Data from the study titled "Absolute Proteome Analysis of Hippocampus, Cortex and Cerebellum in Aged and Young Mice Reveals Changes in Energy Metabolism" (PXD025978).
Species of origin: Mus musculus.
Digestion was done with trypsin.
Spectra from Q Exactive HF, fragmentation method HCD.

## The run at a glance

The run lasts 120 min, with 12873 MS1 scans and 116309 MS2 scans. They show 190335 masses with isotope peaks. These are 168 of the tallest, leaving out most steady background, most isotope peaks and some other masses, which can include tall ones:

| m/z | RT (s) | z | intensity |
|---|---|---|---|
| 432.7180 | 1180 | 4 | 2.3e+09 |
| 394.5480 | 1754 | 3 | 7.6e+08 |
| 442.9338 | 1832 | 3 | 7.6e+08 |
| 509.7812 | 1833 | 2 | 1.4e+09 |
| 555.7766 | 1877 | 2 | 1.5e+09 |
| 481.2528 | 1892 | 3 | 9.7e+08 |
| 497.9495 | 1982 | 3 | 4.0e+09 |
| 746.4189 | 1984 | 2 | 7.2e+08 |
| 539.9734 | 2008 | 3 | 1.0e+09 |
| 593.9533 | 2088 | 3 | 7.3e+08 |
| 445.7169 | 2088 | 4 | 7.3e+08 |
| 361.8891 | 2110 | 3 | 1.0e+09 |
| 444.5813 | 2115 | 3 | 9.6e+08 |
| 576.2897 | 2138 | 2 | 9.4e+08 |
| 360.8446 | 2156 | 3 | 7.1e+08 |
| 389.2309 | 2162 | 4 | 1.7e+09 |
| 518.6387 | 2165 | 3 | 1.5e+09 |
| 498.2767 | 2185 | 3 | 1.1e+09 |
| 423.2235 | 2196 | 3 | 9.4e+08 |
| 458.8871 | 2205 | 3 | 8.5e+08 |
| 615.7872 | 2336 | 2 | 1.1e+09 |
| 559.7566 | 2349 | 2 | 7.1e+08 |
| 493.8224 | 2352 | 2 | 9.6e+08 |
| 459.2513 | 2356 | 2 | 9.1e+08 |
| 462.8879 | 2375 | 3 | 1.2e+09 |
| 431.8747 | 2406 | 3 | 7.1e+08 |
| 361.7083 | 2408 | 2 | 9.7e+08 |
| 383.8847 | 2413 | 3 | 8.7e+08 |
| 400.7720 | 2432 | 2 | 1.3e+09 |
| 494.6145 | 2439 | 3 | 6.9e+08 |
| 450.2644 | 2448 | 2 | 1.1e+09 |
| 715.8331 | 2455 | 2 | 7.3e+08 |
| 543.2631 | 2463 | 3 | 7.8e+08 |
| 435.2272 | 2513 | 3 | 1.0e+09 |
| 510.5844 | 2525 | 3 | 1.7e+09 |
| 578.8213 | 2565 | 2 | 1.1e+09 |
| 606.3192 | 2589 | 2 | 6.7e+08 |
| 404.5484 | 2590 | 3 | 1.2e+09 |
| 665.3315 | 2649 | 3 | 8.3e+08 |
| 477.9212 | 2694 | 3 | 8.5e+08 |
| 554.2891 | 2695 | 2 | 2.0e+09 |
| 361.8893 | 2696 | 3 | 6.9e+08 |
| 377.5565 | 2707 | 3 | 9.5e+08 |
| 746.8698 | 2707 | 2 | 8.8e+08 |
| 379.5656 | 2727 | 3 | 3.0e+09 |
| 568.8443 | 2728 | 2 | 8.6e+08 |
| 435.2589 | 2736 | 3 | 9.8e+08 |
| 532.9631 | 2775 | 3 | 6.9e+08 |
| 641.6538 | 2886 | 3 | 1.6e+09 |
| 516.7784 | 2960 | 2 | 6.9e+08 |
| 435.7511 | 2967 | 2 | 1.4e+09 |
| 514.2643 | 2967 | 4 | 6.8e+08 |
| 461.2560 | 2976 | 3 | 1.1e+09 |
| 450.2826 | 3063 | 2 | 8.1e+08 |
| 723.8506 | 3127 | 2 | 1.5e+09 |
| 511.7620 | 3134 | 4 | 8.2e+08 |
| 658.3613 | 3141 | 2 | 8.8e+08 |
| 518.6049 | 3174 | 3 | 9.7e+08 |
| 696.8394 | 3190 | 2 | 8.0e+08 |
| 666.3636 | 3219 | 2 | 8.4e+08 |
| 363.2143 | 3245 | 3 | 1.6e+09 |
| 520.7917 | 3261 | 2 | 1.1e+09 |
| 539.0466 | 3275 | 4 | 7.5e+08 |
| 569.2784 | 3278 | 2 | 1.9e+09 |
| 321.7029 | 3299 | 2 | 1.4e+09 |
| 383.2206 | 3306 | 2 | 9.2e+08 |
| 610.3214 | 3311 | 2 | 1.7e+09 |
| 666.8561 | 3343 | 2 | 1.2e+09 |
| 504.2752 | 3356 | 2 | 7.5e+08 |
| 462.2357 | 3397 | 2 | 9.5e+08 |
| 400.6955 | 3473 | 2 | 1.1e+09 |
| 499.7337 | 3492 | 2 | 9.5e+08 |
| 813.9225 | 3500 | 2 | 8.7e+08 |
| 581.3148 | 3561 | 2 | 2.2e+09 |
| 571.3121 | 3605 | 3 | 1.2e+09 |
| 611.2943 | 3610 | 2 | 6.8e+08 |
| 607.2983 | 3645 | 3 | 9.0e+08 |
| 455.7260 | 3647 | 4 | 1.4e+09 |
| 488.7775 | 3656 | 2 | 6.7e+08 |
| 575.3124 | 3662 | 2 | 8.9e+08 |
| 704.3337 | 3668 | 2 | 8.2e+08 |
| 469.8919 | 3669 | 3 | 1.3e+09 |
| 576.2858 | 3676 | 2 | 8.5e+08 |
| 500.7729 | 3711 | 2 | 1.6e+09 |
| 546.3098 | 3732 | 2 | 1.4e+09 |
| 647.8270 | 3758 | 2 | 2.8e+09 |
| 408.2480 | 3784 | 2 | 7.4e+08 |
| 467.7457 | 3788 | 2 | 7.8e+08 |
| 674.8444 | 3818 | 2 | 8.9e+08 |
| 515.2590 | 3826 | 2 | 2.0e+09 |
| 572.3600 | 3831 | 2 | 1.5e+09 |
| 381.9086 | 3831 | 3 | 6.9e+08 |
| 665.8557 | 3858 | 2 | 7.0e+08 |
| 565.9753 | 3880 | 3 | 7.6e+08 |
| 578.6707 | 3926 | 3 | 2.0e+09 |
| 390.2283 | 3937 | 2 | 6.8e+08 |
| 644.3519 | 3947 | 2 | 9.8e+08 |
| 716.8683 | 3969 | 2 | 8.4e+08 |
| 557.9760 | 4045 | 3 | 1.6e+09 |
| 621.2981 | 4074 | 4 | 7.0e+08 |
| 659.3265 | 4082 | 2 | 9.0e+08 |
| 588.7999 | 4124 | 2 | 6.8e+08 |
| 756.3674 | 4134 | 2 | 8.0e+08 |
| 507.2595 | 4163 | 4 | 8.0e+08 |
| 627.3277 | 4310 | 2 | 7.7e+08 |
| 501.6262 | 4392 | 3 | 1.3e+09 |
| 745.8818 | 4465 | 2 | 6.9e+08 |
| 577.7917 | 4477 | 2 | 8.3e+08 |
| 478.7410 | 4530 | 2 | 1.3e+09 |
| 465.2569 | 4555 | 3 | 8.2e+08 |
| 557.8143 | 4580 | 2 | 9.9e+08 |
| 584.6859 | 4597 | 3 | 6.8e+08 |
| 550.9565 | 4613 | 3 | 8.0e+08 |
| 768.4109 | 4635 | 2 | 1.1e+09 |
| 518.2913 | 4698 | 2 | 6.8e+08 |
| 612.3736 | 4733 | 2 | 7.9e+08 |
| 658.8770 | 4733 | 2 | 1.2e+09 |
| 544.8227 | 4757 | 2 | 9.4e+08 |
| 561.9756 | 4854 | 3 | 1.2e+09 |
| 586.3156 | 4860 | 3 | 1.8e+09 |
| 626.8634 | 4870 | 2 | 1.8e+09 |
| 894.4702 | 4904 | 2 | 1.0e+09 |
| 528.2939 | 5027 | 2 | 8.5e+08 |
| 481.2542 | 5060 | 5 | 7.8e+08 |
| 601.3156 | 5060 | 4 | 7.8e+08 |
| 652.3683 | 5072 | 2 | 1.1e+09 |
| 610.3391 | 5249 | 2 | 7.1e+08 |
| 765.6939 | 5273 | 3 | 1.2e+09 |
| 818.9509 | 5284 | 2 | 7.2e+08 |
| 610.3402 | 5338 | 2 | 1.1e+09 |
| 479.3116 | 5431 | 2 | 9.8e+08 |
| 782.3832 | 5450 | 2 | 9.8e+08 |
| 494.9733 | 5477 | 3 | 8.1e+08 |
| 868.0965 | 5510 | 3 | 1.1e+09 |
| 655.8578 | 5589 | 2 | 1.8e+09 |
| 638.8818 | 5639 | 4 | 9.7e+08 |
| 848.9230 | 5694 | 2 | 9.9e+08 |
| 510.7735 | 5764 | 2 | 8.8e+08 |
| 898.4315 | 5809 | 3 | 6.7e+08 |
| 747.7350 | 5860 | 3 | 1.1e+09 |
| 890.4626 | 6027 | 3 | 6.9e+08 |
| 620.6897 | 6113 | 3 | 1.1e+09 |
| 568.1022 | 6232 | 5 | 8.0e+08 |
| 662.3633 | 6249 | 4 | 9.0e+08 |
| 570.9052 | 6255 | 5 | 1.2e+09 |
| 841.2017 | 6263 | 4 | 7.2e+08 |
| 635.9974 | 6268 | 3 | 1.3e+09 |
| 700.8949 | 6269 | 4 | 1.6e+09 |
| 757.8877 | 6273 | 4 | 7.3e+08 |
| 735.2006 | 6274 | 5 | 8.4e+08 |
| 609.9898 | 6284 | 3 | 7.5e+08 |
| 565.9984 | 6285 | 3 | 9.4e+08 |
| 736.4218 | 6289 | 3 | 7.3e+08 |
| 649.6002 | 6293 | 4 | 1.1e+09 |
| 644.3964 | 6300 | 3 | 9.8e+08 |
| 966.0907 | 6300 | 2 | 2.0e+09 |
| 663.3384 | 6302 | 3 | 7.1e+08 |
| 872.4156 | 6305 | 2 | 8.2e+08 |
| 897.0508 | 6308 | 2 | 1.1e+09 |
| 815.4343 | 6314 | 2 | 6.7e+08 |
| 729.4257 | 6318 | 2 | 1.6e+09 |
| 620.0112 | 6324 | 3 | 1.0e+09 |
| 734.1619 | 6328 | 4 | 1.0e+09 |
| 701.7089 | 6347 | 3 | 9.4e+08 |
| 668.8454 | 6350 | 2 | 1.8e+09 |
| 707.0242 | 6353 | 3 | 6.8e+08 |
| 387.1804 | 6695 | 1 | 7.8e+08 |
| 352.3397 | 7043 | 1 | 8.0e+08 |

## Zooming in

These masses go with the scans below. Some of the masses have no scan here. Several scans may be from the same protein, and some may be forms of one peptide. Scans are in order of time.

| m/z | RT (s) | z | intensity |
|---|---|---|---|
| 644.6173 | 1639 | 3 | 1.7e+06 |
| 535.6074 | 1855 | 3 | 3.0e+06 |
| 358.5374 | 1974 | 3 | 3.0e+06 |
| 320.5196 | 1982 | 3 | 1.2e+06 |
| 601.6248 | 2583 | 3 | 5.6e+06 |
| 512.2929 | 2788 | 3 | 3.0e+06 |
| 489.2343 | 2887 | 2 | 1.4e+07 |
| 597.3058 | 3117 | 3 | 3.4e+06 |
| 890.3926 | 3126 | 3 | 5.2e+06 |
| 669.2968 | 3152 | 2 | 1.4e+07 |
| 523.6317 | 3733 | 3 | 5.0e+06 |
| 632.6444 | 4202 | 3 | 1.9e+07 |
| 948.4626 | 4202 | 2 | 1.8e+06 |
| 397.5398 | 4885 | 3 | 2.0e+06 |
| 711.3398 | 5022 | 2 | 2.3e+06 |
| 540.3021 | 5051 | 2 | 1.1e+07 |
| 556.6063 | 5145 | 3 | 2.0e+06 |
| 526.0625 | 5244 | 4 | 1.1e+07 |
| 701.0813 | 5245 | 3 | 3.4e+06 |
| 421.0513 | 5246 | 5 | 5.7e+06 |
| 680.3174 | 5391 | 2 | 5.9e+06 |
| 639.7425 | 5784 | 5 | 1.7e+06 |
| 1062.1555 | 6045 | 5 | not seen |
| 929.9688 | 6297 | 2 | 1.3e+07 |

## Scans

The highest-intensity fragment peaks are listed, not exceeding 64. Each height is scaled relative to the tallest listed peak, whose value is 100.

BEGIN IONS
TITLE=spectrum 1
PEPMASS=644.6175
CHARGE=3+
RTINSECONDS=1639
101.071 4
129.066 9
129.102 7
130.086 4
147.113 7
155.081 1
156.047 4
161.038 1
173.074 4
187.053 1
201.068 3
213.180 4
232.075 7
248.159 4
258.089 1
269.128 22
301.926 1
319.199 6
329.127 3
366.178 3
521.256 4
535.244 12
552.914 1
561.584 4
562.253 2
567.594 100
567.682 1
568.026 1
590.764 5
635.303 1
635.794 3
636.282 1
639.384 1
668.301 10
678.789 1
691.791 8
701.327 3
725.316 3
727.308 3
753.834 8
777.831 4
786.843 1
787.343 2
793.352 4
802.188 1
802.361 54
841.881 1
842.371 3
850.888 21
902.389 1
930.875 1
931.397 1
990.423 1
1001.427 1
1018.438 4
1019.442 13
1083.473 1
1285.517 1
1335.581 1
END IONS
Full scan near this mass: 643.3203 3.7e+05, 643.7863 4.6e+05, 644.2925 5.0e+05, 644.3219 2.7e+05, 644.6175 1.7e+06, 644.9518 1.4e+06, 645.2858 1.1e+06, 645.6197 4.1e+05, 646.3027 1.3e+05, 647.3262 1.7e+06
Explained peaks: 101.071 is a2, 129.066 is b2, 129.102 is y1-H2O, 130.086 is y1-NH3, 147.113 is y1, 155.081 is int(PG), 161.038 is int(GC), 173.074 is int(CP-CO), 201.068 is int(CP), 232.075 is b3, 248.159 is y2, 258.089 is int(GCP), 319.199 is y3, 329.127 is b4, 366.178 is int(PPGN), 521.256 is y5, 567.594 is y17^3+, 636.282 is y6, 668.301 is y13^2+, 725.316 is y14^2+, 753.834 is y15^2+, 793.352 is y16-H2O^2+, 802.361 is y16^2+, 841.881 is y17-H2O^2+, 842.371 is y17-NH3^2+, 850.888 is y17^2+, 902.389 is y18^2+, 1335.581 is y13
Interpretation: AGCPPGNPTAGRNCDSDATK (0.99)
Protein: Tryptophan--tRNA ligase, cytoplasmic (Wars1, P32921)

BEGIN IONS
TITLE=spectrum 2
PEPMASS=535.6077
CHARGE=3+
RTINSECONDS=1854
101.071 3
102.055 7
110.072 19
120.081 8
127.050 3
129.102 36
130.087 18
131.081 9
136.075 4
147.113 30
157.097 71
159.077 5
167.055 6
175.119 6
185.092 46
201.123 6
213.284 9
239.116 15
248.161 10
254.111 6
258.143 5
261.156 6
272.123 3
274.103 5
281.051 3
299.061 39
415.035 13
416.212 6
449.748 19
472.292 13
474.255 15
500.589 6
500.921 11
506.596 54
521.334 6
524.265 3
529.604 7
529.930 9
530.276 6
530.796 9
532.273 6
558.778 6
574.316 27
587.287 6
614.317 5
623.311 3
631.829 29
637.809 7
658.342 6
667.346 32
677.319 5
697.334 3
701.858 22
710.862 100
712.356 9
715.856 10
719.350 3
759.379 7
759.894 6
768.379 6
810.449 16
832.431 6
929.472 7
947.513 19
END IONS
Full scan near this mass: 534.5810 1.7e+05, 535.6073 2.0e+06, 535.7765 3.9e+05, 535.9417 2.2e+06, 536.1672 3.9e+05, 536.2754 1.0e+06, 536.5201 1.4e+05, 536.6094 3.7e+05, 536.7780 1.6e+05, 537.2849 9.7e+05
Explained peaks: 110.072 is immonium H, 120.081 is immonium F, 129.102 is y1-H2O, 130.087 is y1-NH3, 131.081 is int(SA-CO), 147.113 is y1, 157.097 is a2, 159.077 is int(SA), 185.092 is b2, 201.123 is int(SI), 239.116 is int(HT), 248.161 is y2, 254.111 is b3-H2O, 272.123 is b3, 274.103 is int(SAD), 474.255 is y8^2+, 506.596 is y14^3+, 529.604 is p-H2O^3+, 529.930 is p-NH3^3+, 530.796 is y9^2+, 574.316 is y10^2+, 623.311 is y11-NH3^2+, 631.829 is y11^2+, 658.342 is y12-H2O^2+, 667.346 is y12^2+, 701.858 is y13-H2O^2+, 710.862 is y13^2+, 810.449 is y7, 947.513 is y8
Interpretation: SPSADSIHTRTGFTK (0.99)
Protein: Phosphatidylinositide phosphatase SAC2 (Inpp5f, Q8CDA1)

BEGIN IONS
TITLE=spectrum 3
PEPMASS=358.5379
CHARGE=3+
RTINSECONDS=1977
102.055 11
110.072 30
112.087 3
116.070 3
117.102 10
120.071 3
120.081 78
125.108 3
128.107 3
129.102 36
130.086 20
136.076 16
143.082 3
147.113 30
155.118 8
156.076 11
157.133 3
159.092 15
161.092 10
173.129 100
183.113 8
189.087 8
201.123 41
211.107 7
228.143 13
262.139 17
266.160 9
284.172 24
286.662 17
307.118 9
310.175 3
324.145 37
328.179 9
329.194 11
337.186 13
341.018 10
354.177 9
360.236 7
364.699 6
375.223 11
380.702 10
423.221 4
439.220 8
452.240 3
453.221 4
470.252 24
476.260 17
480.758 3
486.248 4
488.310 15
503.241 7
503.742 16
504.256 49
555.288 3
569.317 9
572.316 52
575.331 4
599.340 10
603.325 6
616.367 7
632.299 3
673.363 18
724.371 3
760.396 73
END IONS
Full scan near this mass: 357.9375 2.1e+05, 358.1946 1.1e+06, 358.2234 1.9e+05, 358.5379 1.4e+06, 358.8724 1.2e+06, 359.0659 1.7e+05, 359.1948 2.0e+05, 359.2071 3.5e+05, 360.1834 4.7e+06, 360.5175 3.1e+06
Explained peaks: 112.087 is immonium R-NH3, 129.102 is y1-H2O, 130.086 is y1-NH3, 147.113 is y1, 161.092 is int(ST-CO), 173.129 is a2, 183.113 is b2-H2O, 189.087 is int(ST), 201.123 is b2, 286.662 is y5^2+, 328.179 is y6-H2O^2+, 337.186 is y6^2+, 360.236 is y3, 380.702 is y7^2+, 480.758 is y9^2+, 555.288 is y5-NH3, 572.316 is y5, 599.340 is b6, 673.363 is y6, 760.396 is y7
Interpretation: LSISTPDRGK (0.99)
Protein: DIS3-like exonuclease 2 (Dis3l2, Q8CI75)
Apparently also in the isolation window: RAEFVWHK (3+), giving 284.172 is y2, 470.252 is y3, 504.256 is b4, 569.317 is y4, 603.325 is b5

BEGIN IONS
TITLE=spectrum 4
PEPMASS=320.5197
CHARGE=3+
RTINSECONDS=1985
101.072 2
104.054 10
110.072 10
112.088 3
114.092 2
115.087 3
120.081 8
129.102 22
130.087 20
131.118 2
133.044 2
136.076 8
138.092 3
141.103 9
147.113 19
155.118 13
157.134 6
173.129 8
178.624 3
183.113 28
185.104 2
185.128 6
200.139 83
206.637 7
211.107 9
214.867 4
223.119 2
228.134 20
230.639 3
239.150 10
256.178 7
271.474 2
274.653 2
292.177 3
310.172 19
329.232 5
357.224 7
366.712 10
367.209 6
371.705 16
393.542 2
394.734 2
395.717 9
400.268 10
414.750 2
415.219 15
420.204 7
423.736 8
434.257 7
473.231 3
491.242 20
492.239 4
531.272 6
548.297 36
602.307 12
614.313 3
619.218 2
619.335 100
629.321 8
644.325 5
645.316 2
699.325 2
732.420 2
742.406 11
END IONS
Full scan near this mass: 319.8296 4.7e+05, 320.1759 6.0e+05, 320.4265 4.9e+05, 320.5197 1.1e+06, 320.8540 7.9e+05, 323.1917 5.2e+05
Explained peaks: 104.054 is immonium M, 112.088 is immonium R-NH3, 129.102 is y1-H2O, 130.087 is y1-NH3, 147.113 is y1, 157.134 is int(IA-CO), 185.128 is int(IA), 200.139 is a2, 211.107 is b2-NH3, 228.134 is b2, 274.653 is y4^2+, 310.172 is y5^2+, 366.712 is y6^2+, 415.219 is y7-NH3^2+, 423.736 is y7^2+, 434.257 is y3, 473.231 is int(ANMR), 531.272 is y4-NH3, 548.297 is y4, 602.307 is y5-NH3, 619.335 is y5, 732.420 is y6
Interpretation: INIANMRK (0.99)
Protein: Adaptin ear-binding coat-associated protein 2 (Necap2, Q9D1J1)

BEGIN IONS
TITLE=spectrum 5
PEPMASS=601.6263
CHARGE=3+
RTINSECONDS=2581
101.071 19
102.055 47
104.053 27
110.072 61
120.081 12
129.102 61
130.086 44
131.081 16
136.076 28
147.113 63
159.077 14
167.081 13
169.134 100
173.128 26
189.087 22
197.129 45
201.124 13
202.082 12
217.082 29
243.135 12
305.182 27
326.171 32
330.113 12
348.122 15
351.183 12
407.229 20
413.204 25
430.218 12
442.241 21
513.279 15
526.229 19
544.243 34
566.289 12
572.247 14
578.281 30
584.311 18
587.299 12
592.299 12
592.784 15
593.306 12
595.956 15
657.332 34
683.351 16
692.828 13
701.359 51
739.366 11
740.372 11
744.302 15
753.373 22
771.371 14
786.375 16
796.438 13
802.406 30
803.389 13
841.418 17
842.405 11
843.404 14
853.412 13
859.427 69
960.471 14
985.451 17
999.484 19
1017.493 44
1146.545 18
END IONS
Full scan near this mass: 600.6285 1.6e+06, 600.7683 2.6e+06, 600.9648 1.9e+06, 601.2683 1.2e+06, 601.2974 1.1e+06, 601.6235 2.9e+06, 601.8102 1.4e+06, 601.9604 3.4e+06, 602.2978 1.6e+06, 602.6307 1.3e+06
Explained peaks: 102.055 is immonium E, 104.053 is immonium M, 110.072 is immonium H, 129.102 is y1-H2O, 130.086 is y1-NH3, 131.081 is int(GT-CO), 147.113 is y1, 159.077 is int(GT), 169.134 is a2, 189.087 is int(TS), 197.129 is b2, 217.082 is int(ES), 243.135 is int(LE), 305.182 is y3, 326.171 is b3, 330.113 is int(ESM-H2O), 348.122 is int(ESM), 351.183 is y7^2+, 413.204 is b4, 430.218 is y9^2+, 442.241 is y4, 513.279 is y5, 526.229 is b5-H2O, 544.243 is b5, 595.956 is p-NH3^3+, 657.332 is b6, 683.351 is y7-H2O, 701.359 is y7, 786.375 is b7, 802.406 is y8, 841.418 is y9-H2O, 842.405 is y9-NH3, 853.412 is y17^2+, 859.427 is y9, 960.471 is y10, 999.484 is y11-H2O, 1017.493 is y11, 1146.545 is y12
Interpretation: PVESMLEGTGTTSAHGTK (0.99)
Protein: Solute carrier family 7 member 14 (Slc7a14, Q8BXR1)

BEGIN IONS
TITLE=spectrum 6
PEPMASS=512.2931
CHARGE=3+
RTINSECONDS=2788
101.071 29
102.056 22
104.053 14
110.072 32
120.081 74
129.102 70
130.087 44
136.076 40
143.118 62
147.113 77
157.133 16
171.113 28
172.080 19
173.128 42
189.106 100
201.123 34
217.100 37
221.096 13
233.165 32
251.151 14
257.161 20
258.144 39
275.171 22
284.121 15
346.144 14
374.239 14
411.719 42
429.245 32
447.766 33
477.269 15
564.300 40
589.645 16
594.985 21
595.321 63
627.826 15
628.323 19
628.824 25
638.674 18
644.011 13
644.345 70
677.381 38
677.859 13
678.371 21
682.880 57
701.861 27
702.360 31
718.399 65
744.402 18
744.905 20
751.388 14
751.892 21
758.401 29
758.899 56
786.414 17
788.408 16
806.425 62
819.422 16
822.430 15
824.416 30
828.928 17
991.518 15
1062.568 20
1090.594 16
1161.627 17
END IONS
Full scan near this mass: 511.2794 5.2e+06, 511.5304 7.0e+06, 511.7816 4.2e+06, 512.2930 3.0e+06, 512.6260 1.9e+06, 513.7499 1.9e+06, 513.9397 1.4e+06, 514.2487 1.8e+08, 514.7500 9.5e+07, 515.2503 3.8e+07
Explained peaks: 101.071 is immonium Q, 102.056 is immonium E, 129.102 is y1-H2O, 130.087 is y1-NH3, 136.076 is immonium Y, 143.118 is a2, 147.113 is y1, 171.113 is b2, 257.161 is y2-H2O, 258.144 is y2-NH3, 275.171 is y2, 374.239 is y3, 682.880 is y12^2+, 718.399 is y13^2+, 786.414 is b8, 1161.627 is b11
Interpretation: VAAERATSVYLVQK (0.90)
Protein: DIS3-like exonuclease 2 (Dis3l2, Q8CI75)

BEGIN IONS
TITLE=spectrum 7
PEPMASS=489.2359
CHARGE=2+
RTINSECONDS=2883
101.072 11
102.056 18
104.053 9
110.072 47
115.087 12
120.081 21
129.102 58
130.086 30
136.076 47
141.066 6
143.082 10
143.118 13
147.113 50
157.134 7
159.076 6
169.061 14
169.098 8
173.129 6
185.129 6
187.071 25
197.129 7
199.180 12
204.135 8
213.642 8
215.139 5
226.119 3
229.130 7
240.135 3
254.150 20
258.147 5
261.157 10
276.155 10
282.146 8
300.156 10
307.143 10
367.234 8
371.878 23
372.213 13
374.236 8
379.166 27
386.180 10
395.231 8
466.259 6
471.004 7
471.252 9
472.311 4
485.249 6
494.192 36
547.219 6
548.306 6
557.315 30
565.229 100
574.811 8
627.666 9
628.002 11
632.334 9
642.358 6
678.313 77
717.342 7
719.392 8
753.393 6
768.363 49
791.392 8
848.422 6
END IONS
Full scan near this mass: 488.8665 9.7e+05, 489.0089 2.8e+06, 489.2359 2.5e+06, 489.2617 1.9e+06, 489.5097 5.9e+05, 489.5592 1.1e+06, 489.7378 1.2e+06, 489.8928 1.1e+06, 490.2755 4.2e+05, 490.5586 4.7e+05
Explained peaks: 102.056 is a1, 129.102 is y1-H2O, 130.086 is y1-NH3, 147.113 is y1, 157.134 is int(LA-CO), 159.076 is a2, 169.061 is b2-H2O, 185.129 is int(LA), 187.071 is b2, 258.147 is y2-H2O, 276.155 is y2, 282.146 is b3-H2O, 300.156 is b3, 379.166 is y3, 395.231 is b4-H2O, 494.192 is y4, 547.219 is y5-H2O, 565.229 is y5, 678.313 is y6, 791.392 is y7, 848.422 is y8
Interpretation: EGILADCEK (0.99)
Protein: Solute carrier family 7 member 14 (Slc7a14, Q8BXR1)

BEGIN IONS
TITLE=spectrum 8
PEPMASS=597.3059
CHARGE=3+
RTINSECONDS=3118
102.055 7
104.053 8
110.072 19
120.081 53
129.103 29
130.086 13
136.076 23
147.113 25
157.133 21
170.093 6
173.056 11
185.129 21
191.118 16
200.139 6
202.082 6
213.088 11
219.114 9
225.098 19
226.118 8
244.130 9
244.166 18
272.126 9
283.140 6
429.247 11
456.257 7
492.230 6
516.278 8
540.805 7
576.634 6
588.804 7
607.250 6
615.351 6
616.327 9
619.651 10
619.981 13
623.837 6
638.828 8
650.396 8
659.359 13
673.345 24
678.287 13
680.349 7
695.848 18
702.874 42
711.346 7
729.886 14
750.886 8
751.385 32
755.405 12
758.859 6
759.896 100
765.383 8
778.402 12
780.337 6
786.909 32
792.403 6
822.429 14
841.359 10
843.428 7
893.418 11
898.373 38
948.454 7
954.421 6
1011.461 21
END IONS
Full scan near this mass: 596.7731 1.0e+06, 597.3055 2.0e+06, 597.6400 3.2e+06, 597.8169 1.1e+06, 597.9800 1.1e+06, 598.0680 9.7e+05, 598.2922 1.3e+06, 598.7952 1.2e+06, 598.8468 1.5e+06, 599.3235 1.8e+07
Explained peaks: 120.081 is immonium F, 129.103 is y1-H2O, 130.086 is y1-NH3, 136.076 is immonium Y, 147.113 is y1, 173.056 is b2, 244.130 is a3, 272.126 is b3, 623.837 is y9^2+, 650.396 is y5, 659.359 is y10^2+, 702.874 is y11^2+, 750.886 is y12-H2O^2+, 751.385 is y12-NH3^2+, 759.896 is y12^2+
Interpretation: DGVNSANRYYLSRFK (0.99)
Protein: Phosphatidylinositide phosphatase SAC2 (Inpp5f, Q8CDA1)

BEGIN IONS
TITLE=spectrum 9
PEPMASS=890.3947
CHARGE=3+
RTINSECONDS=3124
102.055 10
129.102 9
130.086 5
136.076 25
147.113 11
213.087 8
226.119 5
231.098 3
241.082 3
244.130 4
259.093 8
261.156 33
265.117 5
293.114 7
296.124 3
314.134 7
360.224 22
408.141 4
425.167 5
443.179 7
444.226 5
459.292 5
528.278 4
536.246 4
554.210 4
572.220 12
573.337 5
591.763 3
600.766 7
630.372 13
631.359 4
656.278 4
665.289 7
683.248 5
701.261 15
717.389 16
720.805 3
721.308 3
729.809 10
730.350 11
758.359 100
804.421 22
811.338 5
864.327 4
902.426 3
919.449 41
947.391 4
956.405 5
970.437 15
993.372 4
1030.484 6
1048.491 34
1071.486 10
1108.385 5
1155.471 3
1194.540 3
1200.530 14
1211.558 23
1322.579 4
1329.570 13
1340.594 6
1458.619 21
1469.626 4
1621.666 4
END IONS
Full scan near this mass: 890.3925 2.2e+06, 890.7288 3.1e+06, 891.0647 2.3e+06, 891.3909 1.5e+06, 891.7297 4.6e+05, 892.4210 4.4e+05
Explained peaks: 102.055 is immonium E, 129.102 is y1-H2O, 130.086 is y1-NH3, 136.076 is immonium Y, 147.113 is y1, 213.087 is int(PD), 226.119 is int(QP), 231.098 is int(TE), 241.082 is int(EE-H2O), 244.130 is y2-NH3, 259.093 is int(EE), 261.156 is y2, 265.117 is int(EY-CO), 293.114 is int(EY), 296.124 is int(PDT-H2O), 314.134 is int(PDT), 360.224 is y3, 408.141 is int(YED), 443.179 is int(PDTE), 459.292 is y4, 536.246 is b9^2+, 572.220 is int(PDTEE), 573.337 is y5, 591.763 is b10-H2O^2+, 600.766 is b10^2+, 656.278 is b11-H2O^2+, 665.289 is b11^2+, 701.261 is int(PDTEEE), 717.389 is y7, 720.805 is b12-H2O^2+, 721.308 is b12-H2O^2+ isotope, 729.809 is b12^2+, 758.359 is b6, 804.421 is y8, 811.338 is b13^2+, 902.426 is y9-NH3, 919.449 is y9, 956.405 is y17^2+, 970.437 is b8, 1030.484 is y10-H2O, 1048.491 is y10, 1071.486 is b9, 1155.471 is b20^2+, 1200.530 is b10, 1211.558 is y11, 1322.579 is y12-H2O, 1329.570 is b11, 1340.594 is y12, 1458.619 is b12, 1469.626 is y13, 1621.666 is b13
Interpretation: ASERWQPDTEEEYEDSSGNVVNK (0.99)
Protein: Splicing factor 3A subunit 3 (Sf3a3, Q9D554)

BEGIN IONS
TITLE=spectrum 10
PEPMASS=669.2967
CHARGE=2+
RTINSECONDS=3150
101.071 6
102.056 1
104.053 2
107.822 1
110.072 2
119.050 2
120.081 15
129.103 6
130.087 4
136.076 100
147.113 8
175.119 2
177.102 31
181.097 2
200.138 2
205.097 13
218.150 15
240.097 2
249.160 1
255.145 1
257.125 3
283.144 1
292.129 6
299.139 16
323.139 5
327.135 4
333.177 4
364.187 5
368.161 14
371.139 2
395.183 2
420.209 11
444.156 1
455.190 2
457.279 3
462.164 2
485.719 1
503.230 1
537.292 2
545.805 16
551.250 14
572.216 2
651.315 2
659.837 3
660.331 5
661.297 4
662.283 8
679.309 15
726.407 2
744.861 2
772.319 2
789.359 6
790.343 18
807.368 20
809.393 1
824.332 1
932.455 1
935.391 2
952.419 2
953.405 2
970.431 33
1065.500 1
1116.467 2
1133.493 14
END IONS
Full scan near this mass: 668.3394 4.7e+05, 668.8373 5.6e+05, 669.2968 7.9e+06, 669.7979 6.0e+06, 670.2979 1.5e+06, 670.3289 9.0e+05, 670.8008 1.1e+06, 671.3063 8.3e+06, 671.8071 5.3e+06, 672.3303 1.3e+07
Explained peaks: 101.071 is immonium Q, 104.053 is immonium M, 120.081 is immonium F, 129.103 is y1-H2O, 130.087 is y1-NH3, 136.076 is immonium Y, 147.113 is y1, 177.102 is a2, 200.138 is y2-H2O, 205.097 is b2, 218.150 is y2, 257.125 is int(QQ), 292.129 is int(YQ), 299.139 is int(YY-CO), 327.135 is int(YY), 333.177 is y3, 368.161 is b3, 395.183 is y7-H2O^2+, 420.209 is y4, 455.190 is int(YYQ), 462.164 is int(QMSD), 485.719 is y8^2+, 551.250 is y5, 661.297 is y6-H2O, 662.283 is y6-NH3, 679.309 is y6, 789.359 is y7-H2O, 790.343 is y7-NH3, 807.368 is y7, 952.419 is y8-H2O, 953.405 is y8-NH3, 970.431 is y8, 1116.467 is y9-NH3, 1133.493 is y9
Interpretation: GFYYQQMSDAK (0.99)
Protein: Solute carrier family 7 member 14 (Slc7a14, Q8BXR1)

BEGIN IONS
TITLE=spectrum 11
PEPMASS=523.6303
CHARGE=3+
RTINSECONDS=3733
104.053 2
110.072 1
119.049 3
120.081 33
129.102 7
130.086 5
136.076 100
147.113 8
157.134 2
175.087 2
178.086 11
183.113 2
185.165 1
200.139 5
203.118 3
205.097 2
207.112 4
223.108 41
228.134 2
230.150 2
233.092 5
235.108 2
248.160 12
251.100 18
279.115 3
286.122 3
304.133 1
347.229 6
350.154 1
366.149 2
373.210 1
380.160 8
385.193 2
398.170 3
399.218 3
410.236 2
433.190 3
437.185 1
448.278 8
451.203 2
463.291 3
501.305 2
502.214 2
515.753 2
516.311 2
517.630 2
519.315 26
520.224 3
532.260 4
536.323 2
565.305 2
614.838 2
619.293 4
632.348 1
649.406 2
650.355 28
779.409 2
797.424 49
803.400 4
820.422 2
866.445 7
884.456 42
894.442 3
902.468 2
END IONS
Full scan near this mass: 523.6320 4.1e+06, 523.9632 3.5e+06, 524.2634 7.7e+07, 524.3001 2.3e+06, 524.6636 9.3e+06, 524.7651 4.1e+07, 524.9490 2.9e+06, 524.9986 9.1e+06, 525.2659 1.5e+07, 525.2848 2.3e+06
Explained peaks: 129.102 is y1-H2O, 130.086 is y1-NH3, 147.113 is y1, 200.139 is a2, 228.134 is b2, 517.630 is p-H2O^3+, 536.323 is b5-H2O, 565.305 is y10^2+, 614.838 is y11^2+, 649.406 is b6-H2O, 803.400 is y7, 884.456 is y8-H2O, 902.468 is y8
Interpretation: QVIVNLVDQAGREK (0.90)
Protein: Phosphatidylinositide phosphatase SAC2 (Inpp5f, Q8CDA1)
Apparently also in the isolation window: YSFMATVTK (2+), giving 248.160 is y2, 347.229 is y3, 398.170 is b3, 448.278 is y4, 519.315 is y5, 650.355 is y6, 797.424 is y7

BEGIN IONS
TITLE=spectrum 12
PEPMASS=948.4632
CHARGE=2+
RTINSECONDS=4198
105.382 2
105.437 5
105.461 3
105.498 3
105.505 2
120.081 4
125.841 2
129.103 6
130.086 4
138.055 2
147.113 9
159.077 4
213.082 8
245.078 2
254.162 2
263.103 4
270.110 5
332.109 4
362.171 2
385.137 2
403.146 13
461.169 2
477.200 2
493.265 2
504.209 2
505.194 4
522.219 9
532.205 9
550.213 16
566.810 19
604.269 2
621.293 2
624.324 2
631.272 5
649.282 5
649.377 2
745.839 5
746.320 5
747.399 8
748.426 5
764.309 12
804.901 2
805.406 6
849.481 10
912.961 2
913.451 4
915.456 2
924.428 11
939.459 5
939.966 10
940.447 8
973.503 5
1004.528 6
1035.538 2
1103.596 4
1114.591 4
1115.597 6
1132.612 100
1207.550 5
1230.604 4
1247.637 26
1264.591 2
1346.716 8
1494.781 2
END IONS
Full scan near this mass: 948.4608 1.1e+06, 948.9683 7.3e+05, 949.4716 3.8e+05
Explained peaks: 120.081 is immonium F, 129.103 is y1-H2O, 130.086 is y1-NH3, 147.113 is y1, 159.077 is b2, 245.078 is int(ED), 263.103 is int(DF), 270.110 is b3-H2O, 332.109 is int(SED), 362.171 is int(DFV), 385.137 is b4-H2O, 403.146 is b4, 477.200 is int(DFVD), 493.265 is y5, 522.219 is a5, 532.205 is b5-H2O, 550.213 is b5, 566.810 is y10^2+, 621.293 is a6, 624.324 is y11^2+, 631.272 is b6-H2O, 649.282 is b6, 747.399 is y13^2+, 748.426 is y7, 764.309 is b7, 804.901 is y14^2+, 849.481 is y8, 939.459 is p-H2O^2+, 939.966 is p-H2O^2+ isotope, 1114.591 is y10-H2O, 1115.597 is y10-NH3, 1132.612 is y10, 1230.604 is y11-NH3, 1247.637 is y11, 1346.716 is y12
Interpretation: ASEDFVDPWTVRTSSAK (0.99)
Protein: Tryptophan--tRNA ligase, cytoplasmic (Wars1, P32921)

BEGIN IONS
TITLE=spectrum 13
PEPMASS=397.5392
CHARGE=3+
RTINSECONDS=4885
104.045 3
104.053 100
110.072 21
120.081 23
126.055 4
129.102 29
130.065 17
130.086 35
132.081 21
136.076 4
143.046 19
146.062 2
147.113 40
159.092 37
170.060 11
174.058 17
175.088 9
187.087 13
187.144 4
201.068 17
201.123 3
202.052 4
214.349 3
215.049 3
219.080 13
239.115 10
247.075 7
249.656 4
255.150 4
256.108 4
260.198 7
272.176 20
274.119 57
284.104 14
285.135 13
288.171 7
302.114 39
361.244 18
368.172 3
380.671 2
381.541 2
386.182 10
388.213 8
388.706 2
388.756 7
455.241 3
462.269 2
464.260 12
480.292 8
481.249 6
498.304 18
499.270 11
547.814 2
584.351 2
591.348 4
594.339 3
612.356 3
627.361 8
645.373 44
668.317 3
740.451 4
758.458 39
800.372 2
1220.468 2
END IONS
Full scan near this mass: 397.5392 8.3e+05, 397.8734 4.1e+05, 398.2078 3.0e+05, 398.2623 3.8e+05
Explained peaks: 104.053 is immonium M, 110.072 is immonium H, 120.081 is immonium F, 129.102 is y1-H2O, 130.086 is y1-NH3, 147.113 is y1, 159.092 is immonium W, 219.080 is a2, 239.115 is int(HT), 247.075 is b2, 249.656 is y4^2+, 260.198 is y2, 274.119 is int(DW-CO), 285.135 is int(FH), 302.114 is int(DW), 361.244 is y3, 368.172 is int(FHT-H2O), 386.182 is int(FHT), 464.260 is y7-NH3^2+, 480.292 is y4-H2O, 498.304 is y4, 499.270 is int(IFHT), 627.361 is y5-H2O, 645.373 is y5, 740.451 is y6-H2O, 758.458 is y6
Interpretation: MDWIFHTIK (0.99)
Protein: Phosphatidylinositol 4,5-bisphosphate 3-kinase catalytic subunit alpha isoform (Pik3ca, P42337)

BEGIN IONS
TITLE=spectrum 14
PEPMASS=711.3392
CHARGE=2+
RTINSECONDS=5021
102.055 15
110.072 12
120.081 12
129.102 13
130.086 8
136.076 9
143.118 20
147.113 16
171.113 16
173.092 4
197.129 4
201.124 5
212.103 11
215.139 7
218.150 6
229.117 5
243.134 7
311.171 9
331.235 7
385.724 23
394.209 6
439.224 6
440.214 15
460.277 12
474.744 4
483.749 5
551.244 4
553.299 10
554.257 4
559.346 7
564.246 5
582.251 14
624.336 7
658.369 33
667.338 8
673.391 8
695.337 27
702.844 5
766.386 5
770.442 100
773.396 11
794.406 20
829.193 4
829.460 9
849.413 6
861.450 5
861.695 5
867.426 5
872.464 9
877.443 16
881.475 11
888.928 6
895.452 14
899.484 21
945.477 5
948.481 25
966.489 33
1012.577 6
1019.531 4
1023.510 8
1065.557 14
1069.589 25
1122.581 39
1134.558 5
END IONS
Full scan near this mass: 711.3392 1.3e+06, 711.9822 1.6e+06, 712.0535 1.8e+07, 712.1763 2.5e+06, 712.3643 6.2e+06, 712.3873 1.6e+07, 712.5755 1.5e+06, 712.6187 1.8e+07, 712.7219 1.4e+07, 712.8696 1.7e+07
Relative to scan 12, the neutral mass is about 474.25 Da lighter. Moved by the same mass: scan 12's y10 to 658.369 (y5 here), y11 to 773.396 (y6 here), y12 to 872.464 (y7 here).
Explained peaks: 102.055 is immonium E, 120.081 is immonium F, 658.369 is y5, 773.396 is y6, 872.464 is y7, 1019.531 is y8, 1134.558 is y9
Interpretation: ASEDFVDPWTVR (0.90)
Protein: Tryptophan--tRNA ligase, cytoplasmic (Wars1, P32921)

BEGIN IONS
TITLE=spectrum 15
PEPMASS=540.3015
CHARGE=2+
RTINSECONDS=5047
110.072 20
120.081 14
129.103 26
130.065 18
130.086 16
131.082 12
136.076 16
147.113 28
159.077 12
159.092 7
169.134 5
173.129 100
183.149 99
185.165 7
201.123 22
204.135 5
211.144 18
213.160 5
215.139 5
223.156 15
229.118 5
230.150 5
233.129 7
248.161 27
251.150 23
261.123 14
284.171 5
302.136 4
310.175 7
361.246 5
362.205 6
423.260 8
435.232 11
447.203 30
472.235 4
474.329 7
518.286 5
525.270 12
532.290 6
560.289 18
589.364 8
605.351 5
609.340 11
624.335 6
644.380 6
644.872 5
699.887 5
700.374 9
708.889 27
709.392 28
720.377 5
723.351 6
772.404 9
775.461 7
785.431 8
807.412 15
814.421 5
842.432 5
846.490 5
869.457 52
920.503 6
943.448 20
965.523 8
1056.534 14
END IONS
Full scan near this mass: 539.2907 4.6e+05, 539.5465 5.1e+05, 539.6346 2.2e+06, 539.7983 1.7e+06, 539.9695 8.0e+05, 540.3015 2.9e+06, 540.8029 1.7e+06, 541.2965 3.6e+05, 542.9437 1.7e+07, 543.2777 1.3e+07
Explained peaks: 129.103 is y1-H2O, 130.086 is y1-NH3, 136.076 is immonium Y, 147.113 is y1, 159.092 is immonium W, 183.149 is a2, 211.144 is b2, 310.175 is y2, 423.260 is y3, 435.232 is y6^2+, 447.203 is int(PYW), 560.289 is int(IPYW), 609.340 is y4, 723.351 is int(PYWLY), 772.404 is y5, 869.457 is y6, 965.523 is y7-NH3
Interpretation: PIPYWLYK (0.99)
Protein: Splicing factor 3A subunit 3 (Sf3a3, Q9D554)

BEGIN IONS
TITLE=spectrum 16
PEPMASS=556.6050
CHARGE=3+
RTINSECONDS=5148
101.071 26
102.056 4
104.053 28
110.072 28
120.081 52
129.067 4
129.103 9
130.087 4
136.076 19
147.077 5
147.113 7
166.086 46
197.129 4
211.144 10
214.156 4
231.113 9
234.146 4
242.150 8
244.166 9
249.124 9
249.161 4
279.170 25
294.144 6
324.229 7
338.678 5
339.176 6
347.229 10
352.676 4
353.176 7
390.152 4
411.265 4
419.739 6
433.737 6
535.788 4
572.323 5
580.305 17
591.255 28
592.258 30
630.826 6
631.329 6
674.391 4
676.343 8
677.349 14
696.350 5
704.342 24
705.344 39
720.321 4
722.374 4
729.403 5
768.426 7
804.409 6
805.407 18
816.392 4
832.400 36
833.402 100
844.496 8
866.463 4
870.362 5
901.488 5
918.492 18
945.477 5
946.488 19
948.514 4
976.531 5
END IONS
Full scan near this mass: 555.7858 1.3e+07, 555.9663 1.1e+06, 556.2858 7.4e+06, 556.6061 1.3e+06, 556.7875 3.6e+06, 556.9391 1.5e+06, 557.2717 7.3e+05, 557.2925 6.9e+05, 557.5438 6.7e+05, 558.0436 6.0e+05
Explained peaks: 101.071 is immonium Q, 102.056 is a1, 104.053 is immonium M, 110.072 is immonium H, 120.081 is immonium F, 129.067 is y1-H2O, 147.077 is y1, 249.124 is a2, 294.144 is y2, 390.152 is b3-H2O, 580.305 is y9^2+, 630.826 is y10^2+, 631.329 is y10^2+ isotope, 696.350 is y11^2+
Interpretation: EFMTPRQLSFHFQ (0.90)
Protein: Tryptophan--tRNA ligase, cytoplasmic (Wars1, P32921)
Apparently also in the isolation window: SRESMIQLF (2+), giving 166.086 is y1, 279.170 is y2, 591.255 is b5, 704.342 is b6, 832.400 is b7, 945.477 is b8

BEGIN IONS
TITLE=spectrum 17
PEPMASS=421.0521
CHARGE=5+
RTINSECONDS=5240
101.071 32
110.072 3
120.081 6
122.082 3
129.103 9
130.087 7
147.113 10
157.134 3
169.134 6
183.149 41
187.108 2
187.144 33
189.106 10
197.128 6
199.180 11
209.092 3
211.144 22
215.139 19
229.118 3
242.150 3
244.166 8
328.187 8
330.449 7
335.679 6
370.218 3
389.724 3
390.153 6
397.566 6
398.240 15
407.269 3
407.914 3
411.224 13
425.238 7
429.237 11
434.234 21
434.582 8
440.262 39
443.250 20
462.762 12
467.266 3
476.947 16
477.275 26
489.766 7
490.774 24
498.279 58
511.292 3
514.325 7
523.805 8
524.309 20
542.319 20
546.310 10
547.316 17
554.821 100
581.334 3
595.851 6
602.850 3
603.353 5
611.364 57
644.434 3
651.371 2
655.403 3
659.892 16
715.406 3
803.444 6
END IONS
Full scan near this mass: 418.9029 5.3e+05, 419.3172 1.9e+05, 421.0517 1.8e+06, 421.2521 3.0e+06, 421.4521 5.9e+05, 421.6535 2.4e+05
Explained peaks: 101.071 is immonium Q, 110.072 is immonium H, 129.103 is y1-H2O, 130.087 is y1-NH3, 147.113 is y1, 183.149 is int(PL-CO), 187.144 is a2, 197.128 is b2-H2O, 211.144 is int(PL), 215.139 is b2, 229.118 is int(ID), 242.150 is int(LQ), 328.187 is int(IDV), 370.218 is y9^3+, 389.724 is y6-NH3^2+, 398.240 is y6^2+, 407.914 is y10^3+, 425.238 is b4-H2O, 440.262 is y11^3+, 443.250 is b4, 462.762 is y7^2+, 489.766 is y8-NH3^2+, 498.279 is y8^2+, 514.325 is a5, 524.309 is b5-H2O, 542.319 is b5, 546.310 is y9-NH3^2+, 554.821 is y9^2+, 602.850 is y10-NH3^2+, 611.364 is y10^2+, 651.371 is y11-NH3^2+, 655.403 is b6, 659.892 is y11^2+, 715.406 is y12-NH3^2+
Interpretation: TLIDVLQPLIAEHQARRK (0.99)
Protein: Tryptophan--tRNA ligase, cytoplasmic (Wars1, P32921)

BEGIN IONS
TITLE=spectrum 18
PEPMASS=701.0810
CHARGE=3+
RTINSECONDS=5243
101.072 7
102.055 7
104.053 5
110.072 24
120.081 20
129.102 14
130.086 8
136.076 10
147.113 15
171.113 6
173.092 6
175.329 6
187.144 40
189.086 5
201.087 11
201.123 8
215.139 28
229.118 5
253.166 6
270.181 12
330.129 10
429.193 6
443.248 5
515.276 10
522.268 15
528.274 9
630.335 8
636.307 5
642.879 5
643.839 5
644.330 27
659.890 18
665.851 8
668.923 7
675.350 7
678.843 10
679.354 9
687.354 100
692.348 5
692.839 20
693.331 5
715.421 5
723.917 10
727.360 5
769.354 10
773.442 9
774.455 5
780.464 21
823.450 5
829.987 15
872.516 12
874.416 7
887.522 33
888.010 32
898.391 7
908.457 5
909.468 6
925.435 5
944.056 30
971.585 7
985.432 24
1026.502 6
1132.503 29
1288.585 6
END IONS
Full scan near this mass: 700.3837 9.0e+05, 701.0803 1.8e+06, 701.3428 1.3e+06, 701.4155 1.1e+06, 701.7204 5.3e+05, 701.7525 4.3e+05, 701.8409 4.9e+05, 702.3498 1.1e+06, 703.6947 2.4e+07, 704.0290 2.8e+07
The same neutral mass as scan 17, in a different charge state and at about the same time. The peaks in common include scan 17's b2, b4, y1 and y11^2+.
Explained peaks: 101.072 is immonium Q, 102.055 is immonium E, 110.072 is immonium H, 129.102 is y1-H2O, 130.086 is y1-NH3, 147.113 is y1, 187.144 is a2, 215.139 is b2, 443.248 is b4, 659.890 is y11^2+, 723.917 is y12^2+, 780.464 is y13^2+, 829.987 is y14^2+, 887.522 is y15^2+, 944.056 is y16^2+
Interpretation: TLIDVLQPLIAEHQARRK (0.90)
Protein: Tryptophan--tRNA ligase, cytoplasmic (Wars1, P32921)
Apparently also in the isolation window: LGVFSEMETNFK (2+), giving 171.113 is b2, 270.181 is b3, 769.354 is y6, 985.432 is y8, 1132.503 is y9, 1288.585 is y11

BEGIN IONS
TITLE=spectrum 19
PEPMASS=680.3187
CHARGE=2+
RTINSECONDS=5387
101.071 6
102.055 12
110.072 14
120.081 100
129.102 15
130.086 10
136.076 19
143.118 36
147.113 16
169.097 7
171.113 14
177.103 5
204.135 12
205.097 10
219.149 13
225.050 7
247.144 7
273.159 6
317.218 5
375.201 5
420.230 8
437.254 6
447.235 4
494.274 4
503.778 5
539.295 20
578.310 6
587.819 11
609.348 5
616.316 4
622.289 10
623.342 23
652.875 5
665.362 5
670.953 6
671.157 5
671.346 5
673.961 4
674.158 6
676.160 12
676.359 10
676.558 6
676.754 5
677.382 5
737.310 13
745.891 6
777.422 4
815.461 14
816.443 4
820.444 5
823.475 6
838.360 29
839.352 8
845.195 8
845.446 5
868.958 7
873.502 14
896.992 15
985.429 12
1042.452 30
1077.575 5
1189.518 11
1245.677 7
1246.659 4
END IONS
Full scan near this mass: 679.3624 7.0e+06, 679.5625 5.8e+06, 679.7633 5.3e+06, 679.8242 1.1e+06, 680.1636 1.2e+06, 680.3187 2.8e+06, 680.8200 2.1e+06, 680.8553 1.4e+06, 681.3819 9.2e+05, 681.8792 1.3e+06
Explained peaks: 120.081 is immonium F, 129.102 is y1-H2O, 130.086 is y1-NH3, 143.118 is a2, 147.113 is y1, 171.113 is b2, 177.103 is int(FG-CO), 204.135 is y2, 205.097 is int(FG), 317.218 is y3, 375.201 is b4, 420.230 is y4, 622.289 is y6, 737.310 is y7, 838.360 is y8, 985.429 is y9, 1042.452 is y10, 1189.518 is y11
Interpretation: GIFGFTDSDCIGK (0.99)
Protein: Tryptophan--tRNA ligase, cytoplasmic (Wars1, P32921)

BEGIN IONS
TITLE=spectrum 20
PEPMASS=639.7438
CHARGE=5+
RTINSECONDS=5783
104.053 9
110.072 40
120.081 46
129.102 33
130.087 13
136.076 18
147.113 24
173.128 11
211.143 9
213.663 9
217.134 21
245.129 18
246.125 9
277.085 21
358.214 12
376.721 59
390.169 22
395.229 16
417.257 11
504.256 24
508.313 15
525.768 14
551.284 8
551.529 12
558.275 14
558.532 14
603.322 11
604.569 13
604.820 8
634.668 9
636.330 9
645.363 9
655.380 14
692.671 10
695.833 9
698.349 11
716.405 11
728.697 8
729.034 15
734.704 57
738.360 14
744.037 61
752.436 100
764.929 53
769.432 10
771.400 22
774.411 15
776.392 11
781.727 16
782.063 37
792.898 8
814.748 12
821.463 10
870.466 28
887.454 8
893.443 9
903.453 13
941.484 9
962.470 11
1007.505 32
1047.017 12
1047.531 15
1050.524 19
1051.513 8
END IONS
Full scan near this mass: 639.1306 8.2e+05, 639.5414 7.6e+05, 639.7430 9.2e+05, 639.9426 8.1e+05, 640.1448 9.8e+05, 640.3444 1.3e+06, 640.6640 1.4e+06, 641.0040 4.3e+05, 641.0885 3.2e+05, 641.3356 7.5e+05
Explained peaks: 104.053 is immonium M, 110.072 is immonium H, 120.081 is immonium F, 129.102 is y1-H2O, 130.087 is y1-NH3, 136.076 is immonium Y, 147.113 is y1, 217.134 is int(PF-CO), 245.129 is int(PF), 358.214 is int(PFI), 376.721 is y6^2+, 395.229 is y3, 508.313 is y4, 655.380 is y5, 698.349 is b19^3+, 744.037 is b20^3+, 752.436 is y6, 781.727 is b21^3+, 782.063 is b21^3+ isotope, 814.748 is b22^3+, 870.466 is y15^2+, 893.443 is b16^2+, 1047.017 is b19^2+
Interpretation: KPFYLYTGRGPSSEAMHLGHLVPFIFTK via the M+1 peak (0.90)
Protein: Tryptophan--tRNA ligase, cytoplasmic (Wars1, P32921)

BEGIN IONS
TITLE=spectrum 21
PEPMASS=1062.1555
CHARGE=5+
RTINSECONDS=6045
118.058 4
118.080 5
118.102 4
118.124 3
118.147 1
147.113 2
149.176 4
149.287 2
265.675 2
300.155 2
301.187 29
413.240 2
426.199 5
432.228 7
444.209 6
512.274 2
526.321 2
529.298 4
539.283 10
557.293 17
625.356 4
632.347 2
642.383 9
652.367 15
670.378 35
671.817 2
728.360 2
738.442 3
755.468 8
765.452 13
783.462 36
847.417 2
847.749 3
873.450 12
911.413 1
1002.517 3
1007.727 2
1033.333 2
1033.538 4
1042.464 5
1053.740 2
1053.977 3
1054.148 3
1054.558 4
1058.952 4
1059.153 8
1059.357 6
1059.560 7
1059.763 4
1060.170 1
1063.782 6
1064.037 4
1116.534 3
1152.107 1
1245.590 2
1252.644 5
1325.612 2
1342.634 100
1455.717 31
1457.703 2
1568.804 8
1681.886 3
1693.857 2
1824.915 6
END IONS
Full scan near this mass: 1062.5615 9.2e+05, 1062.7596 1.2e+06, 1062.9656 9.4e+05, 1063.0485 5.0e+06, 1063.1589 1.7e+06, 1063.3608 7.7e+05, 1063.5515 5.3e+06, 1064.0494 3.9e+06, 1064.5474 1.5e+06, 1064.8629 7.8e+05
Explained peaks: no assignments
Interpretation: none found
Some peaks fit a peptide that may have been co-isolated: SGLGELILPENEPGSSIMPGK (2+), giving 147.113 is y1, 301.187 is y3, 432.228 is y4, 444.209 is b5, 557.293 is b6, 632.347 is y6, 670.378 is b7, 783.462 is b8, 873.450 is y9, 1116.534 is y11, 1252.644 is b12, 1342.634 is y13, 1455.717 is y14, 1568.804 is y15, 1681.886 is y16, 1693.857 is b17, 1824.915 is b18

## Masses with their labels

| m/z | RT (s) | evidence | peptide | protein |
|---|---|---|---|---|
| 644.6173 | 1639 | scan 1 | AGCPPGNPTAGRNCDSDATK | Wars1 |
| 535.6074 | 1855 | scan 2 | SPSADSIHTRTGFTK | Inpp5f |
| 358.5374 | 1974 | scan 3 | LSISTPDRGK | Dis3l2 |
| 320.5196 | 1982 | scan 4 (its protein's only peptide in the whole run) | INIANMRK | Necap2 (rests on one peptide) |
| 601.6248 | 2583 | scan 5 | PVESMLEGTGTTSAHGTK | Slc7a14 |
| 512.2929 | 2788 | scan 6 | VAAERATSVYLVQK | Dis3l2 |
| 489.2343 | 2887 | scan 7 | EGILADCEK | Slc7a14 |
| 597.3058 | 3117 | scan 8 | DGVNSANRYYLSRFK | Inpp5f |
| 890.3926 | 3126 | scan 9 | ASERWQPDTEEEYEDSSGNVVNK | Sf3a3 |
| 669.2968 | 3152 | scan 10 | GFYYQQMSDAK | Slc7a14 |
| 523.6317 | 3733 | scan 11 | QVIVNLVDQAGREK | Inpp5f |
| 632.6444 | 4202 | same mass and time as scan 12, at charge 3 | ASEDFVDPWTVRTSSAK | Wars1 |
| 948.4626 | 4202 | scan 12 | ASEDFVDPWTVRTSSAK | Wars1 |
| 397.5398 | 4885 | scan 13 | MDWIFHTIK | Pik3ca |
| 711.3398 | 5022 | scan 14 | ASEDFVDPWTVR | Wars1 |
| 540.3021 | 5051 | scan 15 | PIPYWLYK | Sf3a3 |
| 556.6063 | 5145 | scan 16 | EFMTPRQLSFHFQ | Wars1 |
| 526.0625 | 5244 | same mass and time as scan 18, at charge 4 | TLIDVLQPLIAEHQARRK | Wars1 |
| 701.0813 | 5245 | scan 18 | TLIDVLQPLIAEHQARRK | Wars1 |
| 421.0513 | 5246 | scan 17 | TLIDVLQPLIAEHQARRK | Wars1 |
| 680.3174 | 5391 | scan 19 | GIFGFTDSDCIGK | Wars1 |
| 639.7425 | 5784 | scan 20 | KPFYLYTGRGPSSEAMHLGHLVPFIFTK via the M+1 peak | Wars1 |
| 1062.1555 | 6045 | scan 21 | unknown | - |
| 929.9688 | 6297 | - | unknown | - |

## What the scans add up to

- Scans 1, 12, 14, 16, 17, 18, 19 and 20: 7 peptides of Tryptophan--tRNA ligase, cytoplasmic (Wars1, P32921). These scans cover residues 64-100, 158-185, 269-281, 437-454 and 463-475 of its 481 residues.
- Scans 2, 8 and 11: 3 peptides of Phosphatidylinositide phosphatase SAC2 (Inpp5f, Q8CDA1). These scans cover residues 372-385, 540-554 and 941-955 of its 1132 residues.
- Scans 3 and 6: 2 peptides of DIS3-like exonuclease 2 (Dis3l2, Q8CI75). These scans cover residues 191-200 and 424-437 of its 870 residues.
- Scans 5, 7 and 10: 3 peptides of Solute carrier family 7 member 14 (Slc7a14, Q8BXR1). These scans cover residues 31-48, 453-461 and 728-738 of its 771 residues.
- Scans 9 and 15: 2 peptides of Splicing factor 3A subunit 3 (Sf3a3, Q9D554). These scans cover residues 391-398 and 467-489 of its 501 residues.